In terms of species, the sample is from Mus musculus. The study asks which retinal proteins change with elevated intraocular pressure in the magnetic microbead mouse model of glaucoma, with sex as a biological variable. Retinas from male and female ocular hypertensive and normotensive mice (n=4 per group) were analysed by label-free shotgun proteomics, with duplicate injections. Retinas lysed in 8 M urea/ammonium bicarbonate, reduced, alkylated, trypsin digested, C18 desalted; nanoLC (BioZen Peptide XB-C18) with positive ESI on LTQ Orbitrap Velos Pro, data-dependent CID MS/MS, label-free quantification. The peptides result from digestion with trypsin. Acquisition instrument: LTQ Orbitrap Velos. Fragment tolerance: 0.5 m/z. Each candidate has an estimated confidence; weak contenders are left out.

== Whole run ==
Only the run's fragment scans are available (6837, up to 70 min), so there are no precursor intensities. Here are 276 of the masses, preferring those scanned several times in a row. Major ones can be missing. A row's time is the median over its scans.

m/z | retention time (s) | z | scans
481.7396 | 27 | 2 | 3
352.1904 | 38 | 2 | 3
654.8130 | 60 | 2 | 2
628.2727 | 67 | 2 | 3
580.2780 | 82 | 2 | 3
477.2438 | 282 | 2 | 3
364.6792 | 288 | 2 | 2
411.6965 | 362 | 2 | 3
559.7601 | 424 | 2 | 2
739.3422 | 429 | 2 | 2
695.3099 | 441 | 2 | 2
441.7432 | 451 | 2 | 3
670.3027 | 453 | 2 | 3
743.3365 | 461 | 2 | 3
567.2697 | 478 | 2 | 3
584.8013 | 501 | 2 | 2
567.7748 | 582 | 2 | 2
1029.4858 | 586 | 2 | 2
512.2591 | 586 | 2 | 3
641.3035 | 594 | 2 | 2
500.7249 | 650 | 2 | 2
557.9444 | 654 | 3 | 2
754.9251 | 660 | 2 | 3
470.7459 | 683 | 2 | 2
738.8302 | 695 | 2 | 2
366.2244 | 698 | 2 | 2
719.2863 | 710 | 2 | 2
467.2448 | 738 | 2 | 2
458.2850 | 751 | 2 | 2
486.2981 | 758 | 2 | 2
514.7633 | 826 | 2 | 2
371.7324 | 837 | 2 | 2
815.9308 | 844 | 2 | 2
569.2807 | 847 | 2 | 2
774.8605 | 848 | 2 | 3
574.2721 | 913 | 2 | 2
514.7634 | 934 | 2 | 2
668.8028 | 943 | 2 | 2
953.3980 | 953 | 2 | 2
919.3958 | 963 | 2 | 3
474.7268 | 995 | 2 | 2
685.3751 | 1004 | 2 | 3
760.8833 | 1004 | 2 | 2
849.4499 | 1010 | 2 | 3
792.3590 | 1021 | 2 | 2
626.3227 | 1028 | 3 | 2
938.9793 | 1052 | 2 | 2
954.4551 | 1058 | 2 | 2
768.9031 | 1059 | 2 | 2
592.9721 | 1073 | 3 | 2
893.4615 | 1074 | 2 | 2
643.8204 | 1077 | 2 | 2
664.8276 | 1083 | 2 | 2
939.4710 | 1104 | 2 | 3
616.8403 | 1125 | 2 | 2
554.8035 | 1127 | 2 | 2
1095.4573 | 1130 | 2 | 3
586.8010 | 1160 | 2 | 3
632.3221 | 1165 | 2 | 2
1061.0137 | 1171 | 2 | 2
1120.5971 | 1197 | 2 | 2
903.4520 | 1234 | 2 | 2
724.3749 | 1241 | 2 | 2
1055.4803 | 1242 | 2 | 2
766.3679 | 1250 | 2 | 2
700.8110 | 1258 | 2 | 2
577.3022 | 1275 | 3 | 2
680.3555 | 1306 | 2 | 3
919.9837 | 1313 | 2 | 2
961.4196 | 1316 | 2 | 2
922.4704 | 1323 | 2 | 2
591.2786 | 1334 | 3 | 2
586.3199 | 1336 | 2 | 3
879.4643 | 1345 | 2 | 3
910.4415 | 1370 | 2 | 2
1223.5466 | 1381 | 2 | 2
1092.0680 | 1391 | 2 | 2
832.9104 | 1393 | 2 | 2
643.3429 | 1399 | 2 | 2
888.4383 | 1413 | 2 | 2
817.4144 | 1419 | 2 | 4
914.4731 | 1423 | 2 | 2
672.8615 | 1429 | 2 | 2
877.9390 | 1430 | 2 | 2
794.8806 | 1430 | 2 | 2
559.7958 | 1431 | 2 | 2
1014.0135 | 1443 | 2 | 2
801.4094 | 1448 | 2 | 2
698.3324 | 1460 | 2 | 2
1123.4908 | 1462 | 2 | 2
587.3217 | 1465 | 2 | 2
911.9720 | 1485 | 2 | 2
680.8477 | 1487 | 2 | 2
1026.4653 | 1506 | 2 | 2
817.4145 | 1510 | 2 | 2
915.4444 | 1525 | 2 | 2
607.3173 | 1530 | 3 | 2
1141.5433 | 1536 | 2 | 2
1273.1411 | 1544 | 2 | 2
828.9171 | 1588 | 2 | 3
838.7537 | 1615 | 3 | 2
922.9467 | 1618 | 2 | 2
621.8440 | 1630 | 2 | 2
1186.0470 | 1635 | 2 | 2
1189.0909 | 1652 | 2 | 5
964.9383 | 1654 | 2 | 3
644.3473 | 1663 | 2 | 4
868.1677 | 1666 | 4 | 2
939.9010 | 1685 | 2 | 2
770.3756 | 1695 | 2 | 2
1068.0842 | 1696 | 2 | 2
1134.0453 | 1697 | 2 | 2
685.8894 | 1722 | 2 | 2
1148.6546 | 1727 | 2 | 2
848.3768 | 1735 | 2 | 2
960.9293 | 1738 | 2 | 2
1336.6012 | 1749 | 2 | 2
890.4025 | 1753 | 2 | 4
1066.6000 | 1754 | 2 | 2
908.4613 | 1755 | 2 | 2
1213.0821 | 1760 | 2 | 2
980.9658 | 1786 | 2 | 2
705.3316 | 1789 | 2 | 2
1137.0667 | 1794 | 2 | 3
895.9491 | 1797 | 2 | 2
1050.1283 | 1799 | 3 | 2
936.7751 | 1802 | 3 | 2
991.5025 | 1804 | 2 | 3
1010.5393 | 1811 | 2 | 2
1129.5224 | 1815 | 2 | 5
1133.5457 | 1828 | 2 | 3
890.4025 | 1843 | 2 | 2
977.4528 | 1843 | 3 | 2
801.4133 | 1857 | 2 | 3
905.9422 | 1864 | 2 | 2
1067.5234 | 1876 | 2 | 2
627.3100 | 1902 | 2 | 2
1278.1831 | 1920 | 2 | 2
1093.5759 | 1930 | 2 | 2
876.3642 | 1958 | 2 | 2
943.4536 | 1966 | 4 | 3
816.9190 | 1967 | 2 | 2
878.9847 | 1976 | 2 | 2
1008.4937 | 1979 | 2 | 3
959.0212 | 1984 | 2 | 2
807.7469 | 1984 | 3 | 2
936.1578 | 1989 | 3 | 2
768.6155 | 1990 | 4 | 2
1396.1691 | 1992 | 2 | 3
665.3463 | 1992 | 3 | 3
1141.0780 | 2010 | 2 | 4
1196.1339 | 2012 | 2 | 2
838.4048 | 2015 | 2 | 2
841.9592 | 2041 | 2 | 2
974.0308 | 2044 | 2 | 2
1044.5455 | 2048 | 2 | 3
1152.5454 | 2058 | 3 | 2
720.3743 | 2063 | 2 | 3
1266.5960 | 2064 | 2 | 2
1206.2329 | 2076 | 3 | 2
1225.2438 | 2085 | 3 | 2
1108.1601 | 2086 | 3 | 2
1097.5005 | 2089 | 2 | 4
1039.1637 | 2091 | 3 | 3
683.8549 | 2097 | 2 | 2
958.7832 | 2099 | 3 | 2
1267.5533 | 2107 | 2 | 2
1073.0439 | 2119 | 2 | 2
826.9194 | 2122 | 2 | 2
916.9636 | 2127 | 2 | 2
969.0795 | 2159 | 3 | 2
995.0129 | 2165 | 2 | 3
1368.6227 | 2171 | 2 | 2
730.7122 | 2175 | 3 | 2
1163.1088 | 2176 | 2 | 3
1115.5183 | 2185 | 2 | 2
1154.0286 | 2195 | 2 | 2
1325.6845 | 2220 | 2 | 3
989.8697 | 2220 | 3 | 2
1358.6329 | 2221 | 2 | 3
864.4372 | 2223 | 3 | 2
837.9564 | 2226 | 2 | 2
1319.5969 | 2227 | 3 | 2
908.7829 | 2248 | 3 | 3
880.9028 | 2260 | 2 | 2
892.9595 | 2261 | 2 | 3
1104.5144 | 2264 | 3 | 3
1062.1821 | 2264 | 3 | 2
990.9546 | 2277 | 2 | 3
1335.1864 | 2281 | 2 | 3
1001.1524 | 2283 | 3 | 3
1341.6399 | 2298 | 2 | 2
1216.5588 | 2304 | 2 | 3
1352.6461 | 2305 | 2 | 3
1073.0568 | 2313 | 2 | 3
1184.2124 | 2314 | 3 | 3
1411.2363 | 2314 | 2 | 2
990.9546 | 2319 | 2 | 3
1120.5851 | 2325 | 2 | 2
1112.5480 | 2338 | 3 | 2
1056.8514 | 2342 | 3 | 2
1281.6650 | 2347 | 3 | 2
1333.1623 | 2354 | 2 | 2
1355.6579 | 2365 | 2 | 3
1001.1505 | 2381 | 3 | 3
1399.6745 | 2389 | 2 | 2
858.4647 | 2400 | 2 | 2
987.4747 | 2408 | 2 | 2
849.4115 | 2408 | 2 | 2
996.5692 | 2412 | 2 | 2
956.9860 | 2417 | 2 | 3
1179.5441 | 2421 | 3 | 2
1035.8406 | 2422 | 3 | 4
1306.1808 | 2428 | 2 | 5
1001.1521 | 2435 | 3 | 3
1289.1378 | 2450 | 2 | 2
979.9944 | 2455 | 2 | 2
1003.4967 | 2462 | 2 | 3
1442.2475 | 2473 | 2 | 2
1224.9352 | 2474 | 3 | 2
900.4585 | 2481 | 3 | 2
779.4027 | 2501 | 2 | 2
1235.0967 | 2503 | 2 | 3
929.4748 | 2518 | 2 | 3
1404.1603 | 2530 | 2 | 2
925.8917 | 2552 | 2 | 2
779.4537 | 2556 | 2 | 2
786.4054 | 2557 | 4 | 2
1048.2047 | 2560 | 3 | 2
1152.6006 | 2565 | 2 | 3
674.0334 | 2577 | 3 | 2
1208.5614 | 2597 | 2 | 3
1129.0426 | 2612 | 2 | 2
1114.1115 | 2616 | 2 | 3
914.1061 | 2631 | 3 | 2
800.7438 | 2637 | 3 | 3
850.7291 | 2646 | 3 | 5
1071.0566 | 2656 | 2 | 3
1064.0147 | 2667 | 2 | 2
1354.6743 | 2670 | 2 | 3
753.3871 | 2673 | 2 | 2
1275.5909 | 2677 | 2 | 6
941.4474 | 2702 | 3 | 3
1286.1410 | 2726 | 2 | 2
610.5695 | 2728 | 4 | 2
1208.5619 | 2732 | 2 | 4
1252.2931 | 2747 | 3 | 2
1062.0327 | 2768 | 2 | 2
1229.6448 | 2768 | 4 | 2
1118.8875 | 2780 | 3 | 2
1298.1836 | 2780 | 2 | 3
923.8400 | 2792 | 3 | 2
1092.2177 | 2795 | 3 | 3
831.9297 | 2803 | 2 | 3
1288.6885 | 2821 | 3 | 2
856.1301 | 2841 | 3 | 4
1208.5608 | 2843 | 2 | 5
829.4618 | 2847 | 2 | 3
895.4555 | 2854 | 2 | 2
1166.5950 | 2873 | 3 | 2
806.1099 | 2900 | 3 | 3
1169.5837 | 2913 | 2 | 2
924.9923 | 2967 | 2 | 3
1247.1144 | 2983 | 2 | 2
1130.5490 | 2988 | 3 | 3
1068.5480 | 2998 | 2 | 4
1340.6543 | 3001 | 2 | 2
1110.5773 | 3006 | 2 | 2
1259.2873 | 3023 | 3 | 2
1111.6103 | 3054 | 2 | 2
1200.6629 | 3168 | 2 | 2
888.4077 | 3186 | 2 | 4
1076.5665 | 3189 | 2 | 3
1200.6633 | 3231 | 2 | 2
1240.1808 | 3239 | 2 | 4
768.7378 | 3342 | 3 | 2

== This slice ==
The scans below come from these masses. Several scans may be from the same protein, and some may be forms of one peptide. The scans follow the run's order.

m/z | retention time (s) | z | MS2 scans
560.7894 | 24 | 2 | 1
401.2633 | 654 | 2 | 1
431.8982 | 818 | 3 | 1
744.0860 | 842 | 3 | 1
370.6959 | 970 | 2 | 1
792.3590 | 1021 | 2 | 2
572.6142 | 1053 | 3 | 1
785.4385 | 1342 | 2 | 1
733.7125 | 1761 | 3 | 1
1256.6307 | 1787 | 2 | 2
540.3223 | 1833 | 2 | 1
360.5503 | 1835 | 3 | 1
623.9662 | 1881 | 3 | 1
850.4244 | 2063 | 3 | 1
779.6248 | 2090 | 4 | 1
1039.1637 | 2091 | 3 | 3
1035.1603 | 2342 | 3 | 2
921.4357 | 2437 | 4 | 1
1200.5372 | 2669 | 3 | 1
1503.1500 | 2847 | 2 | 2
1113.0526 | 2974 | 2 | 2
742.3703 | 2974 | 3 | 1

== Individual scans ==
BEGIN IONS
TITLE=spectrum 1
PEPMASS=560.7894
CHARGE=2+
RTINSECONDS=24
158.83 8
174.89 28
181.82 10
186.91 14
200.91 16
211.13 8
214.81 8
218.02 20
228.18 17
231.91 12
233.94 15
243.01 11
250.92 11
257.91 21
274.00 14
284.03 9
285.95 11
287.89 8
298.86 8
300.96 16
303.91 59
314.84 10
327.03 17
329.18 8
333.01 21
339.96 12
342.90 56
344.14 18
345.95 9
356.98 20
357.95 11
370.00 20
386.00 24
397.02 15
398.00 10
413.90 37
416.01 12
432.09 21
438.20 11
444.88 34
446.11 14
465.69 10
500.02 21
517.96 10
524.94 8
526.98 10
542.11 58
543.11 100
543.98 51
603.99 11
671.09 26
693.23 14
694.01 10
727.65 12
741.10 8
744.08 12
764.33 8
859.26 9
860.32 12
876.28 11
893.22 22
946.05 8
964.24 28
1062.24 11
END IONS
Fragment matches: y1 +R 174.89, y7 693.23, y8 +A 764.33, y9 +E 893.22, y10 +A 964.24, b3 +RAE 356.98, b7 671.09, b9 +ST 859.26, y3-NH3 345.95, b3-NH3 339.96, b8-NH3 741.10, a3 329.18
Call: RAEATAASTSR (prob. 90%)

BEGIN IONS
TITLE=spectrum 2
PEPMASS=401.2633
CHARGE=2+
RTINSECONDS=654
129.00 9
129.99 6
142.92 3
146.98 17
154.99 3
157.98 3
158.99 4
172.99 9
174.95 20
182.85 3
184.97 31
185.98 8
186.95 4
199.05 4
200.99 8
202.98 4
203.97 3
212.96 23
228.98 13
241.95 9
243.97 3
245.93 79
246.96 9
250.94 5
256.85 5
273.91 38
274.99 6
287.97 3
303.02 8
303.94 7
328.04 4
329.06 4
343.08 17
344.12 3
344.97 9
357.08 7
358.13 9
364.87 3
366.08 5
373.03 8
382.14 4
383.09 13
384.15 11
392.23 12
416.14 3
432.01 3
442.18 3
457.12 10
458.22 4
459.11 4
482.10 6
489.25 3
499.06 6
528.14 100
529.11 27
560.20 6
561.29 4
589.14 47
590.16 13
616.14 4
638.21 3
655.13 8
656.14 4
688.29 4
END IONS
Fragment matches: y1 +K 146.98, y2 +V 245.93, y3 +V 344.97, y4 +S 432.01, y6 +GA 560.20, b2 +KL 241.95, b5 +GAS 457.12, y1-H2O 129.00, b7-NH3 638.21, y2-NH3 or b5^2 228.98, prec-H2O^2 392.23
Call: KLGASVVK (prob. 50%)

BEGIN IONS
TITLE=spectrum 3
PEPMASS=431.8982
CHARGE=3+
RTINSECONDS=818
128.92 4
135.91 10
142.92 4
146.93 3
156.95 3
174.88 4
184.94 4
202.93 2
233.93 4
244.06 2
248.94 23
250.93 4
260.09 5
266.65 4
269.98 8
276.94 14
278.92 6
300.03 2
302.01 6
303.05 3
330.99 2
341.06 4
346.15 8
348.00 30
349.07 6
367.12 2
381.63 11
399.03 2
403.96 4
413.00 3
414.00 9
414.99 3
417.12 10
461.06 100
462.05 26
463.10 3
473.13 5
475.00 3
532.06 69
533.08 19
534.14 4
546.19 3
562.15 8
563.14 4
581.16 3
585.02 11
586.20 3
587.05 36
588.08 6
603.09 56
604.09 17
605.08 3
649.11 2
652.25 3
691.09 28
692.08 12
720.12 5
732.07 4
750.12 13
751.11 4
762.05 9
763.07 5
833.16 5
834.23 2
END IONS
Fragment matches: y1 +K 146.93, y2 +S 233.93, y3 +N 348.00, y4 +L 461.06, y5 +A 532.06, y5^2 266.65, y6 +A 603.09, y6^2 302.01, b2 +LR 269.98, b3 +E 399.03, b4 +Y 562.15, b5 +E 691.09, b5^2 346.15, b6 +A 762.05, b6^2 381.63, b7 +A 833.16, b7^2 417.12, y1-H2O 128.92, y3-NH3 330.99, Y immonium 135.91, y4 M+1 462.05, y5 M+1 533.08, b4 M+1 563.14, y6 M+1 604.09, b5 M+1 692.08, b6 M+1 763.07, b7 M+1 834.23
Call: LREYEAALNSK (prob. 99%)

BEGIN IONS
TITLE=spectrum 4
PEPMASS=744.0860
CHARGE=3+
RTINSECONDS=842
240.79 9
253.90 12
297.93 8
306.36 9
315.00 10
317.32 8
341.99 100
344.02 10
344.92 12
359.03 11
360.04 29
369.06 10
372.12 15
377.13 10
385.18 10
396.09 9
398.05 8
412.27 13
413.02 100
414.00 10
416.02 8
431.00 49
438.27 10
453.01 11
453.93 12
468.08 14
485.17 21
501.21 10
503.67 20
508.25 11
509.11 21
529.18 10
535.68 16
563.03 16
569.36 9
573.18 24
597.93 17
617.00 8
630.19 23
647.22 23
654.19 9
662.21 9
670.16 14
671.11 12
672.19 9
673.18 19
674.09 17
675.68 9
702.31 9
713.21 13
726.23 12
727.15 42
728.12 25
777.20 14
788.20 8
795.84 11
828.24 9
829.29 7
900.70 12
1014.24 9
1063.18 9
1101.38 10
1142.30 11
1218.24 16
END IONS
Fragment matches: nothing assigned
Call: not identified

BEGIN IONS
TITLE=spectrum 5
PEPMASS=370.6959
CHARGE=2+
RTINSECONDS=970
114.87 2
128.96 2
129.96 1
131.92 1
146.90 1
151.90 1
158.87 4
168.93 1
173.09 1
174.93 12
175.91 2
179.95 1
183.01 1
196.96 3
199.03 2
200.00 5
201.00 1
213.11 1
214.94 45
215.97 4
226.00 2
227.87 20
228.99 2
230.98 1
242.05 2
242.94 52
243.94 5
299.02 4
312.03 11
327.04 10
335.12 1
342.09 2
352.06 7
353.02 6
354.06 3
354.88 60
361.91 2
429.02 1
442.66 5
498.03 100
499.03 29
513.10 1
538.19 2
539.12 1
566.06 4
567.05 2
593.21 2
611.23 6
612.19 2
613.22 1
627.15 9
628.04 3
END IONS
Fragment matches: nothing assigned
Call: no peptide assigned

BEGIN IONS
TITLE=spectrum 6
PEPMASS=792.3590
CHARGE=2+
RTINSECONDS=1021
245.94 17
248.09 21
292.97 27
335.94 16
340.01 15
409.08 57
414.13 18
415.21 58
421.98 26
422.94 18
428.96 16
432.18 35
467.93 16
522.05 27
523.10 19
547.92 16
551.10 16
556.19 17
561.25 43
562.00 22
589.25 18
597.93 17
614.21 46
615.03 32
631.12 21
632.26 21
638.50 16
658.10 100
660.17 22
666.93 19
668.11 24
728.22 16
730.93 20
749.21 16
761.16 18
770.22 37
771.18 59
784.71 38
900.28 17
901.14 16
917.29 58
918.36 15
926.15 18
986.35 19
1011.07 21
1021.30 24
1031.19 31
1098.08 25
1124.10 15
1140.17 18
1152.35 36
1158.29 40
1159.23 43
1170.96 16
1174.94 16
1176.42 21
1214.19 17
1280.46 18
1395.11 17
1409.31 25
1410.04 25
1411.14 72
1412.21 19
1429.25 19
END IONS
Fragment matches: y3 +TRR 432.18, y4 +E 561.25, y7 +EIN 917.29, b2 +NM 245.94, b3 +Y 409.08, b9 1152.35, y3-NH3 415.21, y7 M+1 918.36
Call: NMYEEEINETRR (prob. 50%)

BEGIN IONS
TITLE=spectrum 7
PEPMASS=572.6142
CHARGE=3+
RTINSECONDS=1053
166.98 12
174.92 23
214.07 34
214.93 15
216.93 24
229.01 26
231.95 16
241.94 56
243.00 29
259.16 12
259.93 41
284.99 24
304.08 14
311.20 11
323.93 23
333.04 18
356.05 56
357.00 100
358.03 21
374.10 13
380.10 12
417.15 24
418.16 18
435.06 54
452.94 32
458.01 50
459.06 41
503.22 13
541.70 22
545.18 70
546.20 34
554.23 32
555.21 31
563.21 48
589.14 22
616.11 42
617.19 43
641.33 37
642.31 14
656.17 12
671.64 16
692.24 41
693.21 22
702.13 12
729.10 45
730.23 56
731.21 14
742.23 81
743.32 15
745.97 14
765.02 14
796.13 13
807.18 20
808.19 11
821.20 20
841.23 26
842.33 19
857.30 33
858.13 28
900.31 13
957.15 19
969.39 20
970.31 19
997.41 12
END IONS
Fragment matches: y1 +R 174.92, y3 +QN 417.15, y4 +H 554.23, y5 +S 641.33, y6 +T 742.23, y7 +V 841.23, y8 +Q 969.39, y8^3 323.93, y9^2 +I 541.70, y11^2 +PY 671.64, y12^2 +N 729.10, b2 +QM 259.93, b3 +N 374.10, b2-H2O 241.94, b5-H2O 616.11, a2 231.95, y5 M+1 642.31, y6 M+1 743.32
Call: QMNPYIQVTSHQNR (prob. 99%)

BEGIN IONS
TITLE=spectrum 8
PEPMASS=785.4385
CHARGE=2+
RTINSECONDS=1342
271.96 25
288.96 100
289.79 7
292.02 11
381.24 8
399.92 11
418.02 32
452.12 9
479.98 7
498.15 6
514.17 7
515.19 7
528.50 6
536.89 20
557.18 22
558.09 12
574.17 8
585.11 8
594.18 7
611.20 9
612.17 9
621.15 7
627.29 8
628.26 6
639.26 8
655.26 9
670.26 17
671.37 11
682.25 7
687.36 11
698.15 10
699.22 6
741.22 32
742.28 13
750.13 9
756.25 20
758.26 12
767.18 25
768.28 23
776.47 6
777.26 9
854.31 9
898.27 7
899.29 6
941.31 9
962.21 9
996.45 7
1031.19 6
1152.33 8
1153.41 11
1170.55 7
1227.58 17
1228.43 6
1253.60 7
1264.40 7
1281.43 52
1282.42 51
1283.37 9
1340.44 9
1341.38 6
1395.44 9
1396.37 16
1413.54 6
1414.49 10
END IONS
Fragment matches: y2 +NR 288.96, y3 +E 418.02, y4 +R 574.17, y5 +I 687.36, y6 +A 758.26, y9^2 +NSL 536.89, b5 498.15, b6 +N 612.17, b10 996.45, b11 +R 1152.33, b12 +E 1281.43, b13 +N 1395.44, y2-NH3 271.96, y3-H2O 399.92, y4-NH3 557.18, y6-NH3 741.22, y7-NH3 854.31, y8-NH3 941.31, y10-NH3 1170.55, b7-NH3 682.25, b12-NH3 1264.40, a12 1253.60, y5-NH3 or y12-H2O^2 670.26, prec-H2O^2 776.47, y6-NH3 M+1 742.28, b12 M+1 1282.42
Call: LVLGDNSLAIRENR (prob. 99%)

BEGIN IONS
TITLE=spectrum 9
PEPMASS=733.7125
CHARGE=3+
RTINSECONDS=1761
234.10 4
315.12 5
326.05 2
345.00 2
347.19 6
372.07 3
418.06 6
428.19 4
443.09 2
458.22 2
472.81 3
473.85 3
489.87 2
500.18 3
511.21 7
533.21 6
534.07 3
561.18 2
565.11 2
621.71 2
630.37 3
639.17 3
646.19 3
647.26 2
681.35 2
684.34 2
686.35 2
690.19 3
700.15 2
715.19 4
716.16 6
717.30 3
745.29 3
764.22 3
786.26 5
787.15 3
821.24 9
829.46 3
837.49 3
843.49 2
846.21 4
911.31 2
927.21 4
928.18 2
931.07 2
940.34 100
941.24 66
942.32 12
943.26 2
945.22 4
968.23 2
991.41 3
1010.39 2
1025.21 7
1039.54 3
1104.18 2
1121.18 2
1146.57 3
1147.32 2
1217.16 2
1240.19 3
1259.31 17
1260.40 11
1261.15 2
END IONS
Fragment matches: y5 511.21, y6 +Q 639.17, y7 +F 786.26, y8 +G 843.49, y9 +P 940.34, b5 646.19, b6 +V 745.29, b7 +T 846.21, b8 +V 945.22, b11 +NSL 1259.31, b11^2 630.37, y7 M+1 787.15, y9 M+1 941.24, b11 M+1 1260.40
Call: MDDQRVTVNSLPGFQPIGPK (prob. 99%)

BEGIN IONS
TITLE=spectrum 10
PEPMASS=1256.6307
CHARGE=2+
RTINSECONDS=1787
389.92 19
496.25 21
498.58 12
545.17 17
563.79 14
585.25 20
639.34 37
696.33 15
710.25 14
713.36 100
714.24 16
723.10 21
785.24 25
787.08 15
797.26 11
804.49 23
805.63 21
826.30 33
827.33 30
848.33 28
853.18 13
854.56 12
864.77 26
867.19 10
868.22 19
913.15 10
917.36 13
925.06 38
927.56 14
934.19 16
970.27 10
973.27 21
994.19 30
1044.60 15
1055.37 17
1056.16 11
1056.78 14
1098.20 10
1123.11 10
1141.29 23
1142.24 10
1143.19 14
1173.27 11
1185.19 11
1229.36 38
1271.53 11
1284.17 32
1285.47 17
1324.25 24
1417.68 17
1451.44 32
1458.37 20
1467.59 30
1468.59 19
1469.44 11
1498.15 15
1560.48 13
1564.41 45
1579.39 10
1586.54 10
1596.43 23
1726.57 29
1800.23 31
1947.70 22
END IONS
Fragment matches: y6 713.36, y7 +L 826.30, y14 1467.59, b8 917.36, b11 +QLA 1229.36, b14 +GGD 1458.37, y6-NH3 696.33, b7-NH3 787.08, b10-NH3 1141.29, y6 M+1 714.24, b10-NH3 M+1 1142.24, y14 M+1 1468.59
Call: NETDESQIQLAGGDVELPRELAK (prob. 90%)

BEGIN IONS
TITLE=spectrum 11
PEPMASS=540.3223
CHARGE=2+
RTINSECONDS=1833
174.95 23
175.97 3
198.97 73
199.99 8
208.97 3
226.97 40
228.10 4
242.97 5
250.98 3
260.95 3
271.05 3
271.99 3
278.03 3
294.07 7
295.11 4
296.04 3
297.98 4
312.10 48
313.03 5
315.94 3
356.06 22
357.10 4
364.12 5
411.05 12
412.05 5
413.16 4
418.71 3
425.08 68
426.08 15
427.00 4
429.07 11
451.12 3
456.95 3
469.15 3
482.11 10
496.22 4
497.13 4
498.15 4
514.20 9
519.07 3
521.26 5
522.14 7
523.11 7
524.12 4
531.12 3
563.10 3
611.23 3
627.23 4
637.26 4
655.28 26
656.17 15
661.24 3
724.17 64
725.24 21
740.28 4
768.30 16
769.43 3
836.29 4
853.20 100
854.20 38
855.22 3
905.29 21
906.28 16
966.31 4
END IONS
Fragment matches: y1 +R 174.95, y2 +H 312.10, y3 +L 425.08, y5 +WL 724.17, y6 +E 853.20, y7 +I 966.31, b2 +LI 226.97, b3 +E 356.06, b5 +WL 655.28, b6 +L 768.30, b7 +H 905.29, y2-H2O 294.07, y6-NH3 836.29, b2-H2O 208.97, b5-H2O 637.26, a2 198.97, a4 514.20, b3 M+1 357.10, y3 M+1 426.08, y5 M+1 725.24, b6 M+1 769.43, y6 M+1 854.20, b7 M+1 906.28
Call: LIEWLLHR (prob. 99%)

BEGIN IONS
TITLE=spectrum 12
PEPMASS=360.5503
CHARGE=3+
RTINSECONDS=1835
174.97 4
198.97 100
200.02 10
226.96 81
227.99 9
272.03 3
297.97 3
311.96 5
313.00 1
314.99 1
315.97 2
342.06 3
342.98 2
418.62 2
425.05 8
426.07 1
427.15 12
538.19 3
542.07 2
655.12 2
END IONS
Same neutral mass as scan 11, in a different charge state and at about the same time. Recurring here: that scan's b2, b5, y1, y2 and y3.
Fragment matches: y1 +R 174.97, y2 +H 311.96, y3 +L 425.05, y4 +L 538.19, y6^2 +EW 427.15, b2 +LI 226.96, b4 +EW 542.07, b4^2 272.03, b5 +L 655.12, a2 198.97, y3 M+1 426.07
Call: LIEWLLHR (prob. 99%)

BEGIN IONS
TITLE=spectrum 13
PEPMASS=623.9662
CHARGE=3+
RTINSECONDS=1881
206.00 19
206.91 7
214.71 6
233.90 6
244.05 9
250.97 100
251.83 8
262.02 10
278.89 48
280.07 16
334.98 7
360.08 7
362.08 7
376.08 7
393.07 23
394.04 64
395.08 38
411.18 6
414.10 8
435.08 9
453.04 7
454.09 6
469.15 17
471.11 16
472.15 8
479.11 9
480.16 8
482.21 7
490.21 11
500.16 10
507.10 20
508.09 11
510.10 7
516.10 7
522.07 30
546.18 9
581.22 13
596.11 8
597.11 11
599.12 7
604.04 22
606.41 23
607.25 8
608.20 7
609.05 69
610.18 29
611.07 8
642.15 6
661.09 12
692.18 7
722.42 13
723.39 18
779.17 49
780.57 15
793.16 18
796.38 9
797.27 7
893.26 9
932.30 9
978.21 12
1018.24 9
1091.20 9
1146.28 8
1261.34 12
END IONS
Fragment matches: y2 +SR 262.02, y3 +M 393.07, y4 +E 522.07, y5 +S 609.05, y6 +L 722.42, y7 +G 779.17, y11^2 597.11, b2 +MF 278.89, b3 +D 394.04, b4 +L 507.10, b7 +NGD 793.16, b9 +GK 978.21, b10 +L 1091.20, b10^2 546.18, b12 +GL 1261.34, y2-H2O 244.05, b5-NH3 604.04, b6-NH3 661.09, a2 250.97, a4 479.11, y5 M+1 610.18
Call: MFDLNGDGKLGLSEMSR (prob. 99%)

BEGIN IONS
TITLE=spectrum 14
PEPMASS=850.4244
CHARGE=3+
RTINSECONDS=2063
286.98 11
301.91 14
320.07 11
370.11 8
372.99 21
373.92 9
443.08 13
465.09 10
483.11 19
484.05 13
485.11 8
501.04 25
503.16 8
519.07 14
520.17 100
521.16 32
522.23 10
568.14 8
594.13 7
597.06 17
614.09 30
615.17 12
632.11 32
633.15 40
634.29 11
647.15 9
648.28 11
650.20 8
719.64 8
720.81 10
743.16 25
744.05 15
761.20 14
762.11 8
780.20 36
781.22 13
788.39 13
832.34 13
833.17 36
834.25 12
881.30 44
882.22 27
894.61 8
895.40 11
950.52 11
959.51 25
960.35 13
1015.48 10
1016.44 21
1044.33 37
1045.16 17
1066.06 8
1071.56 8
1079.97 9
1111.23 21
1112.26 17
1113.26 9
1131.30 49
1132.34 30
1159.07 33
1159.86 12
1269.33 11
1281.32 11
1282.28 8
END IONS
Fragment matches: y4 520.17, y5 +L 633.15, y6 +F 780.20, y7 +T 881.30, y8 +Y 1044.33, y9 +S 1131.30, y12^2 +GLH 719.64, y13^2 +H 788.39, y16^3 +GGV 597.06, y17^2 +E 959.51, y19^2 +QI 1079.97, y21^2 +SA 1159.07, b3 +TMS 320.07, b5 +AQ 519.07, b6 +I 632.11, b7 +E 761.20, b11 1111.23, b13 +GL 1281.32, b19^2 1015.48, y19-NH3^2 1071.56, b3-H2O 301.91, b4-H2O 372.99, b5-H2O 501.04, b6-H2O 614.09, b7-H2O 743.16, y4 M+1 521.16, y5 M+1 634.29, b7-H2O M+1 744.05, b7 M+1 762.11, y6 M+1 781.22, y7 M+1 882.22, y8 M+1 1045.16, b11 M+1 1112.26, y9 M+1 1132.34, b13 M+1 1282.28
Call: TMSAQIEGGVHGLHSYTFLPFTR (prob. 99%)

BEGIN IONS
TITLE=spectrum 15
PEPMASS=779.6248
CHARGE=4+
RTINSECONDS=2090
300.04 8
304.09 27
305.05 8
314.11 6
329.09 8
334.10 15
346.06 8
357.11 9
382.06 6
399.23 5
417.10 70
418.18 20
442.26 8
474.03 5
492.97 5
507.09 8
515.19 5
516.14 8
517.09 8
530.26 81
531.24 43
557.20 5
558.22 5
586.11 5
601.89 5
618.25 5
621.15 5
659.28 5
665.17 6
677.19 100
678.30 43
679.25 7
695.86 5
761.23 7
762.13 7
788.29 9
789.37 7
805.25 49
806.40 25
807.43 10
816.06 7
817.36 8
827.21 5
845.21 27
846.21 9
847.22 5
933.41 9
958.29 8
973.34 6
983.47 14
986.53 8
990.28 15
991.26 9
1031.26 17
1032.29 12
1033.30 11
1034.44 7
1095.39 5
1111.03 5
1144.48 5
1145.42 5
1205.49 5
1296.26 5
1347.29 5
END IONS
Fragment matches: y2 +ER 304.09, y3 +L 417.10, y4 +I 530.26, y5 +F 677.19, y6 +Q 805.25, y7 +Q 933.41, y8 +G 990.28, y16^2 986.53, b3 +SLK 329.09, b5 +VE 557.20, b8 +C[Carbamidomethyl]GA 845.21, b9 +W 1031.26, b9^2 516.14, b10 +I 1144.48, b17^2 983.47, y5-H2O 659.28, y6-NH3 788.29, y8-NH3 973.34, b8-H2O 827.21, y3 M+1 418.18, y5 M+1 678.30, y6 M+1 806.40, b8 M+1 846.21, y8 M+1 991.26, b9 M+1 1032.29
Call: SLKVEC[Carbamidomethyl]GAWIGYEHTSFC[Carbamidomethyl]GQQFILER (prob. 99%)

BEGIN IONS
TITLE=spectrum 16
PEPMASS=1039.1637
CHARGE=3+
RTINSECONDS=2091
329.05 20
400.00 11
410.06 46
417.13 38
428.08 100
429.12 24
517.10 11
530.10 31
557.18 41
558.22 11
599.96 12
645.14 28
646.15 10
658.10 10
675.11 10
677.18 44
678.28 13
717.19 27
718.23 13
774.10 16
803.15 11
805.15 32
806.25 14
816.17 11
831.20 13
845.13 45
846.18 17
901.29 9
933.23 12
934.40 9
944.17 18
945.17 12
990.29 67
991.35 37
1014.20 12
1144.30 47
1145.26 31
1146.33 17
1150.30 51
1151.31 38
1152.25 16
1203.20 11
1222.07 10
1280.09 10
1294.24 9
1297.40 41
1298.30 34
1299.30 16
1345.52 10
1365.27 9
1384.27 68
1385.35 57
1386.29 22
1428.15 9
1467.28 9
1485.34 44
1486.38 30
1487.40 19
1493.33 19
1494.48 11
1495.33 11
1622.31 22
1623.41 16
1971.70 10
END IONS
The same neutral mass as scan 15, in a different charge state and at about the same time. The peaks in common include scan 15's b8, b10, y3, y4, y5, y6, y7 and y8.
Fragment matches: y3 +LER 417.13, y4 +I 530.10, y5 +F 677.18, y6 +Q 805.15, y7 +Q 933.23, y8 +G 990.29, y9 +C[Carbamidomethyl] 1150.30, y10 +F 1297.40, y11 +S 1384.27, y12 +T 1485.34, y13 +H 1622.31, y16 +GYE 1971.70, y16^3 658.10, y21^2 1280.09, b3 +SLK 329.05, b4 +V 428.08, b5 +E 557.18, b6 +C[Carbamidomethyl] 717.19, b7 +G 774.10, b8 +A 845.13, b10 +WI 1144.30, b13 +GYE 1493.33, b14^2 +H 816.17, b4-H2O 410.06, b9-NH3 1014.20, y3-NH3 or a4 400.00, y13-NH3^2 or y13-H2O^2 803.15, b16-NH3^2 or b16-H2O^2 901.29, b4 M+1 429.12, b5 M+1 558.22, y5 M+1 678.28, b6 M+1 718.23, y6 M+1 806.25, b8 M+1 846.18, y7 M+1 934.40, y8 M+1 991.35, b10 M+1 1145.26, y9 M+1 1151.31, y10 M+1 1298.30, y11 M+1 1385.35, y12 M+1 1486.38, b13 M+1 1494.48, y13 M+1 1623.41
Call: SLKVEC[Carbamidomethyl]GAWIGYEHTSFC[Carbamidomethyl]GQQFILER (prob. 99%)

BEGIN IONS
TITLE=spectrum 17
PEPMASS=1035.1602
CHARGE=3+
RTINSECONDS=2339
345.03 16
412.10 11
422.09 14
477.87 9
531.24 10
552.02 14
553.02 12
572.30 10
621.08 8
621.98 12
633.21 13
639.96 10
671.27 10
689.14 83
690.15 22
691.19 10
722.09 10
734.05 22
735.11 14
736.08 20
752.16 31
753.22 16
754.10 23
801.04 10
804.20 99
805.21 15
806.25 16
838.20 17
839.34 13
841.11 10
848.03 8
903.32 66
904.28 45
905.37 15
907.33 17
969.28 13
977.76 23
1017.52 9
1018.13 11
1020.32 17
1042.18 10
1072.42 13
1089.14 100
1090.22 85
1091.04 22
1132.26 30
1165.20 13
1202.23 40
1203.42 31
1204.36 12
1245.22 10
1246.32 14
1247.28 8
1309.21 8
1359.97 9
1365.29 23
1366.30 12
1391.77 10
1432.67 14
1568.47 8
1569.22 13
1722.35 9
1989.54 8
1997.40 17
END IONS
Fragment matches: y3 +GLR 345.03, y5 +GE 531.24, y7 +GT 689.14, y8 +D 804.20, y9 +V 903.32, y10 +W 1089.14, y11 +I 1202.23, y12 +Y 1365.29, y15^2 +QAM 848.03, b11 1309.21, y18-H2O^2 1017.52, b4-H2O 552.02, b5-NH3 639.96, b6-H2O 752.16, y7 M+1 690.15, b6-H2O M+1 753.22, y8 M+1 805.21, y9 M+1 904.28, y10 M+1 1090.22, y11 M+1 1203.42, y12 M+1 1366.30
Call: QM[Oxidation]YMSLPQGEKVQAMYIWVDGTGEGLR (prob. 70%) or QMYM[Oxidation]SLPQGEKVQAMYIWVDGTGEGLR (prob. 20%)
The peaks do not settle the modification site.

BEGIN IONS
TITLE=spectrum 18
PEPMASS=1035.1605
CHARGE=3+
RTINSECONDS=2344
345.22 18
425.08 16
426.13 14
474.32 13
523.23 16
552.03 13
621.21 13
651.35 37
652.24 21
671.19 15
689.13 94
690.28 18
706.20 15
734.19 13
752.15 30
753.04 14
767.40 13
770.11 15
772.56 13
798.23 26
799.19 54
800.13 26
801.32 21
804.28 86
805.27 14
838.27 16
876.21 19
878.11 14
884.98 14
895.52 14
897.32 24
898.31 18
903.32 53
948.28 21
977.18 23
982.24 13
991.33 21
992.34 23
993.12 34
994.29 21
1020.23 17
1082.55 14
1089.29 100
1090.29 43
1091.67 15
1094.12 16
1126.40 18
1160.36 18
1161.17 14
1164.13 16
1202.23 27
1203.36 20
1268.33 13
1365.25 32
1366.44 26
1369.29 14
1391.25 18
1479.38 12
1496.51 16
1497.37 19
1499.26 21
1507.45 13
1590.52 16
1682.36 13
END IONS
Fragment matches: y7 689.13, y9 +VD 903.32, y10 +W 1089.29, y11 +I 1202.23, y12 +Y 1365.25, y13 +M 1496.51, b6 770.11, y7-H2O 671.19, b4-H2O 552.03, b6-H2O 752.15, b8-H2O 977.18, y3 or y7^2 345.22, y8 or b14^2 804.28, y7 M+1 690.28, b6-H2O M+1 753.04, y10 M+1 1090.29, y11 M+1 1203.36, y12 M+1 1366.44, y13 M+1 1497.37
Call: QMYM[Oxidation]SLPQGEKVQAMYIWVDGTGEGLR (prob. 55%) or QM[Oxidation]YMSLPQGEKVQAMYIWVDGTGEGLR (prob. 35%)
The peaks do not settle the modification site.

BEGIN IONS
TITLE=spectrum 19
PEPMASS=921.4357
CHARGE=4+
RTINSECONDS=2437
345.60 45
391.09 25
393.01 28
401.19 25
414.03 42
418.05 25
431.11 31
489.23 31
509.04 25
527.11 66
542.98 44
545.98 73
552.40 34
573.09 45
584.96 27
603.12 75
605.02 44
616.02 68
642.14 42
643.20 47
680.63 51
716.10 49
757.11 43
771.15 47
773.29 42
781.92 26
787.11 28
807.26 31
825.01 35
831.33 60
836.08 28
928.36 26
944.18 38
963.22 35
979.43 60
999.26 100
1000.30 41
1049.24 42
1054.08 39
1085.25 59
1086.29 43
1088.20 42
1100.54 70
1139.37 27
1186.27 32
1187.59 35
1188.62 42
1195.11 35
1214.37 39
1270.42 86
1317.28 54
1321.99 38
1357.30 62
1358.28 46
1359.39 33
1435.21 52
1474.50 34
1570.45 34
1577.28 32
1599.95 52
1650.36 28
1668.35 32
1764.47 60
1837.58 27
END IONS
Fragment matches: y5 489.23, y7 +GG 603.12, y8 +L 716.10, y9 +D 831.33, y10 +L 944.18, y12 +GS 1088.20, y15 +PGN[Deamidated] 1357.30, b4 431.11, b10 1085.25, b10^2 542.98, y7-H2O 584.96, a7 787.11, y6 or b5 545.98, y18-H2O^2 or y18-NH3^2 836.08, b10 M+1 1086.29, y15 M+1 1358.28
Call: ADLMDRLQAALDNEAGGRPAMEPGN[Deamidated]GSLDLGGDAAGR (prob. 70%) or ADLMDRLQAALDN[Deamidated]EAGGRPAMEPGNGSLDLGGDAAGR (prob. 10%)
The peaks do not settle the modification site.

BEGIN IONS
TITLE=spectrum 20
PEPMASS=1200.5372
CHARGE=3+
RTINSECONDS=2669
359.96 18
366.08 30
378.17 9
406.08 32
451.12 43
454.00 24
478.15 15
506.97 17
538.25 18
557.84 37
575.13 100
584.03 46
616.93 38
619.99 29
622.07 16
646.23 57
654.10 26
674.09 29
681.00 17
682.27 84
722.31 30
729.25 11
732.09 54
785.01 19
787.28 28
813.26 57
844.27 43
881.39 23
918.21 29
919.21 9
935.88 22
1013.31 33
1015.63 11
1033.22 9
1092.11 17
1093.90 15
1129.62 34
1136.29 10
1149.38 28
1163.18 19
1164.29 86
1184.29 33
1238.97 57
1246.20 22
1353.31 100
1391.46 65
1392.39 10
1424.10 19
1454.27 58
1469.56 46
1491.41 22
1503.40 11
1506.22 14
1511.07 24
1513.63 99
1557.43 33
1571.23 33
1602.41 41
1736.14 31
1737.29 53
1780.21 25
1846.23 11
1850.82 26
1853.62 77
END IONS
Fragment matches: y3 +QGR 359.96, y5 +NT 575.13, y6 +V 674.09, y7 +L 787.28, y8 +M 918.21, y9 +D 1033.22, y10 +M 1164.29, y12 +NL 1391.46, b6 616.93, b10 1013.31, b10^2 506.97, b29^2 1513.63, b14 or b28-H2O^2 1454.27, y8 M+1 919.21, y12 M+1 1392.39
Call: C[Carbamidomethyl]SLQAGPGQNPESQGGPAPEMDNLMDMLVNTQGR (prob. 90%)

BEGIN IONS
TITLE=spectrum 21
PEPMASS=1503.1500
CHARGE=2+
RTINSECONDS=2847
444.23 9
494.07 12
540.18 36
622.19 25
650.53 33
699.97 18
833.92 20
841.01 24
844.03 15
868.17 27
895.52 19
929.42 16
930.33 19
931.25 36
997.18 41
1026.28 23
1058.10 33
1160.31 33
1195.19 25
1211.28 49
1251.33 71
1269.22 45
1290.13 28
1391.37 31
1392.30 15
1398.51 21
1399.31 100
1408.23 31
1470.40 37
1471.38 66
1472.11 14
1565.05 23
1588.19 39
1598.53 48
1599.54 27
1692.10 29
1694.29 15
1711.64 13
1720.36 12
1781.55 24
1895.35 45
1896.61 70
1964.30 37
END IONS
Fragment matches: y10 1211.28, y12 +MG 1399.31, y13 +A 1470.40, y14 +Q 1598.53, y15 +L 1711.64, b3 +QWE 444.23, y11-NH3 1251.33, y16-NH3 1781.55, b4-NH3 540.18, b5-NH3 699.97, b7-NH3 930.33, b14-NH3 1720.36, y14 M+1 1599.54
Call: QWEIC[Carbamidomethyl]DDYPSLQAMGWFNNEVGSMK (prob. 90%)

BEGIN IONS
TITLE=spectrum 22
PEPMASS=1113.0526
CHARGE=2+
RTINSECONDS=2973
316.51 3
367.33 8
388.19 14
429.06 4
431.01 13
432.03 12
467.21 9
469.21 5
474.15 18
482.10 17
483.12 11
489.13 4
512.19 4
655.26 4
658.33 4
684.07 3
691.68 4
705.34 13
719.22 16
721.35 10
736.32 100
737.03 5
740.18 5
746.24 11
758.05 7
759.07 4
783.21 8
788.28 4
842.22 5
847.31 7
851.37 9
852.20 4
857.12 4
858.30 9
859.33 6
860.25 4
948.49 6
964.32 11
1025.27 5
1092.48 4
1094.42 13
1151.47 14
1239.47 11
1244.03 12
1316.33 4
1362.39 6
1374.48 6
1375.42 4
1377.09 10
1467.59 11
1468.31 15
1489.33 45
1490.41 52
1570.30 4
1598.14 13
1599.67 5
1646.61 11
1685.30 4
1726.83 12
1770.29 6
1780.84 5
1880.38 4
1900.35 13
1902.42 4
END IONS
Fragment matches: y7 736.32, y8 +D 851.37, y9 +L 964.32, y11 +KF 1239.47, y13 +VE 1467.59, b4 429.06, b7 +AEE 758.05, b8 +V 857.12, b12 1374.48, y7-NH3 719.22, y10-NH3 1094.42, b5-H2O 482.10, b7-H2O 740.18, b7 M+1 759.07, y8 M+1 852.20, b12 M+1 1375.42
Call: [Acetyl]-GEVTAEEVEKFLDSNIGFAK (prob. 90%)

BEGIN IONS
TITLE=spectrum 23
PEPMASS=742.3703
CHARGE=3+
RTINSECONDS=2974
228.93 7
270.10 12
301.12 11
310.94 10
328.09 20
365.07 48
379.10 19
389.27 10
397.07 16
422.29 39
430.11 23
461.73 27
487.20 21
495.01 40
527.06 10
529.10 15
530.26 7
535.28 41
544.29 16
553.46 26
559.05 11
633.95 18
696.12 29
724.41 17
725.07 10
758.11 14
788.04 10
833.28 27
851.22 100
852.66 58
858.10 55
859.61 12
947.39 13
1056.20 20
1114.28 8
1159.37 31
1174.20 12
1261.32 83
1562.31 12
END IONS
Fragment matches: y3 +FAK 365.07, y4 +G 422.29, y5 +I 535.28, y8 +DSN 851.22, b2 +[Acetyl]-GE 228.93, b3 +V 328.09, b7 758.11, b10 +VEK 1114.28, b11 +F 1261.32, y8-H2O 833.28, y9-NH3 947.39
Call: [Acetyl]-GEVTAEEVEKFLDSNIGFAK (prob. 90%)

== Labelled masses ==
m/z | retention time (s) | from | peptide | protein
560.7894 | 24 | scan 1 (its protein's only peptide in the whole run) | RAEATAASTSR | Snap29 (rests on one peptide)
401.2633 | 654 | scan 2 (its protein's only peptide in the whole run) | KLGASVVK (uncertain) | Lcn10, if the peptide is right (rests on one peptide)
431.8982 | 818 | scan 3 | LREYEAALNSK | Lmnb1
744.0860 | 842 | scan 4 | not assigned | -
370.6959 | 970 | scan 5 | not assigned | -
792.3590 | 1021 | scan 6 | NMYEEEINETRR (uncertain) | Lmnb1, if the peptide is right
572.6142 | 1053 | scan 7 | QMNPYIQVTSHQNR | Uba1
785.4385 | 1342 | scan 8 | LVLGDNSLAIRENR | Got1
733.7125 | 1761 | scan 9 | MDDQRVTVNSLPGFQPIGPK | Pcp2
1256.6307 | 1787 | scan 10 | NETDESQIQLAGGDVELPRELAK | Cplx3
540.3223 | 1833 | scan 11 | LIEWLLHR | Cngb1
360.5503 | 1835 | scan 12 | LIEWLLHR | Cngb1
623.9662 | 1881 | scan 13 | MFDLNGDGKLGLSEMSR | Calb2
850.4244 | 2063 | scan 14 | TMSAQIEGGVHGLHSYTFLPFTR | Impdh1
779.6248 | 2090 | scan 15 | SLKVEC[Carbamidomethyl]GAWIGYEHTSFC[Carbamidomethyl]GQQFILER | Cryba1
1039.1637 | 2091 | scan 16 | SLKVEC[Carbamidomethyl]GAWIGYEHTSFC[Carbamidomethyl]GQQFILER | Cryba1
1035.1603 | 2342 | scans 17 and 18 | QM[Oxidation]YMSLPQGEKVQAMYIWVDGTGEGLR (site uncertain) | Glul
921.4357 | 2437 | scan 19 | ADLMDRLQAALDNEAGGRPAMEPGN[Deamidated]GSLDLGGDAAGR (uncertain) | Hnrnpu, if the peptide is right
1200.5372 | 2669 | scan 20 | C[Carbamidomethyl]SLQAGPGQNPESQGGPAPEMDNLMDMLVNTQGR | Pcp2
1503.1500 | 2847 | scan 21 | QWEIC[Carbamidomethyl]DDYPSLQAMGWFNNEVGSMK | Cryba1
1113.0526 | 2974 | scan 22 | [Acetyl]-GEVTAEEVEKFLDSNIGFAK | Pde6a
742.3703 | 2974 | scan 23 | [Acetyl]-GEVTAEEVEKFLDSNIGFAK | Pde6a

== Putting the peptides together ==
- Scans 9 and 20: 2 peptides of Purkinje cell protein 2 (Pcp2, P12660). These scans cover residues 27-60 and 62-81 of its 120 residues.
- Scans 15, 16 and 21: 2 peptides of Beta-crystallin A1 (Cryba1, P02525). These scans cover residues 48-73 and 121-145 of its 198 residues.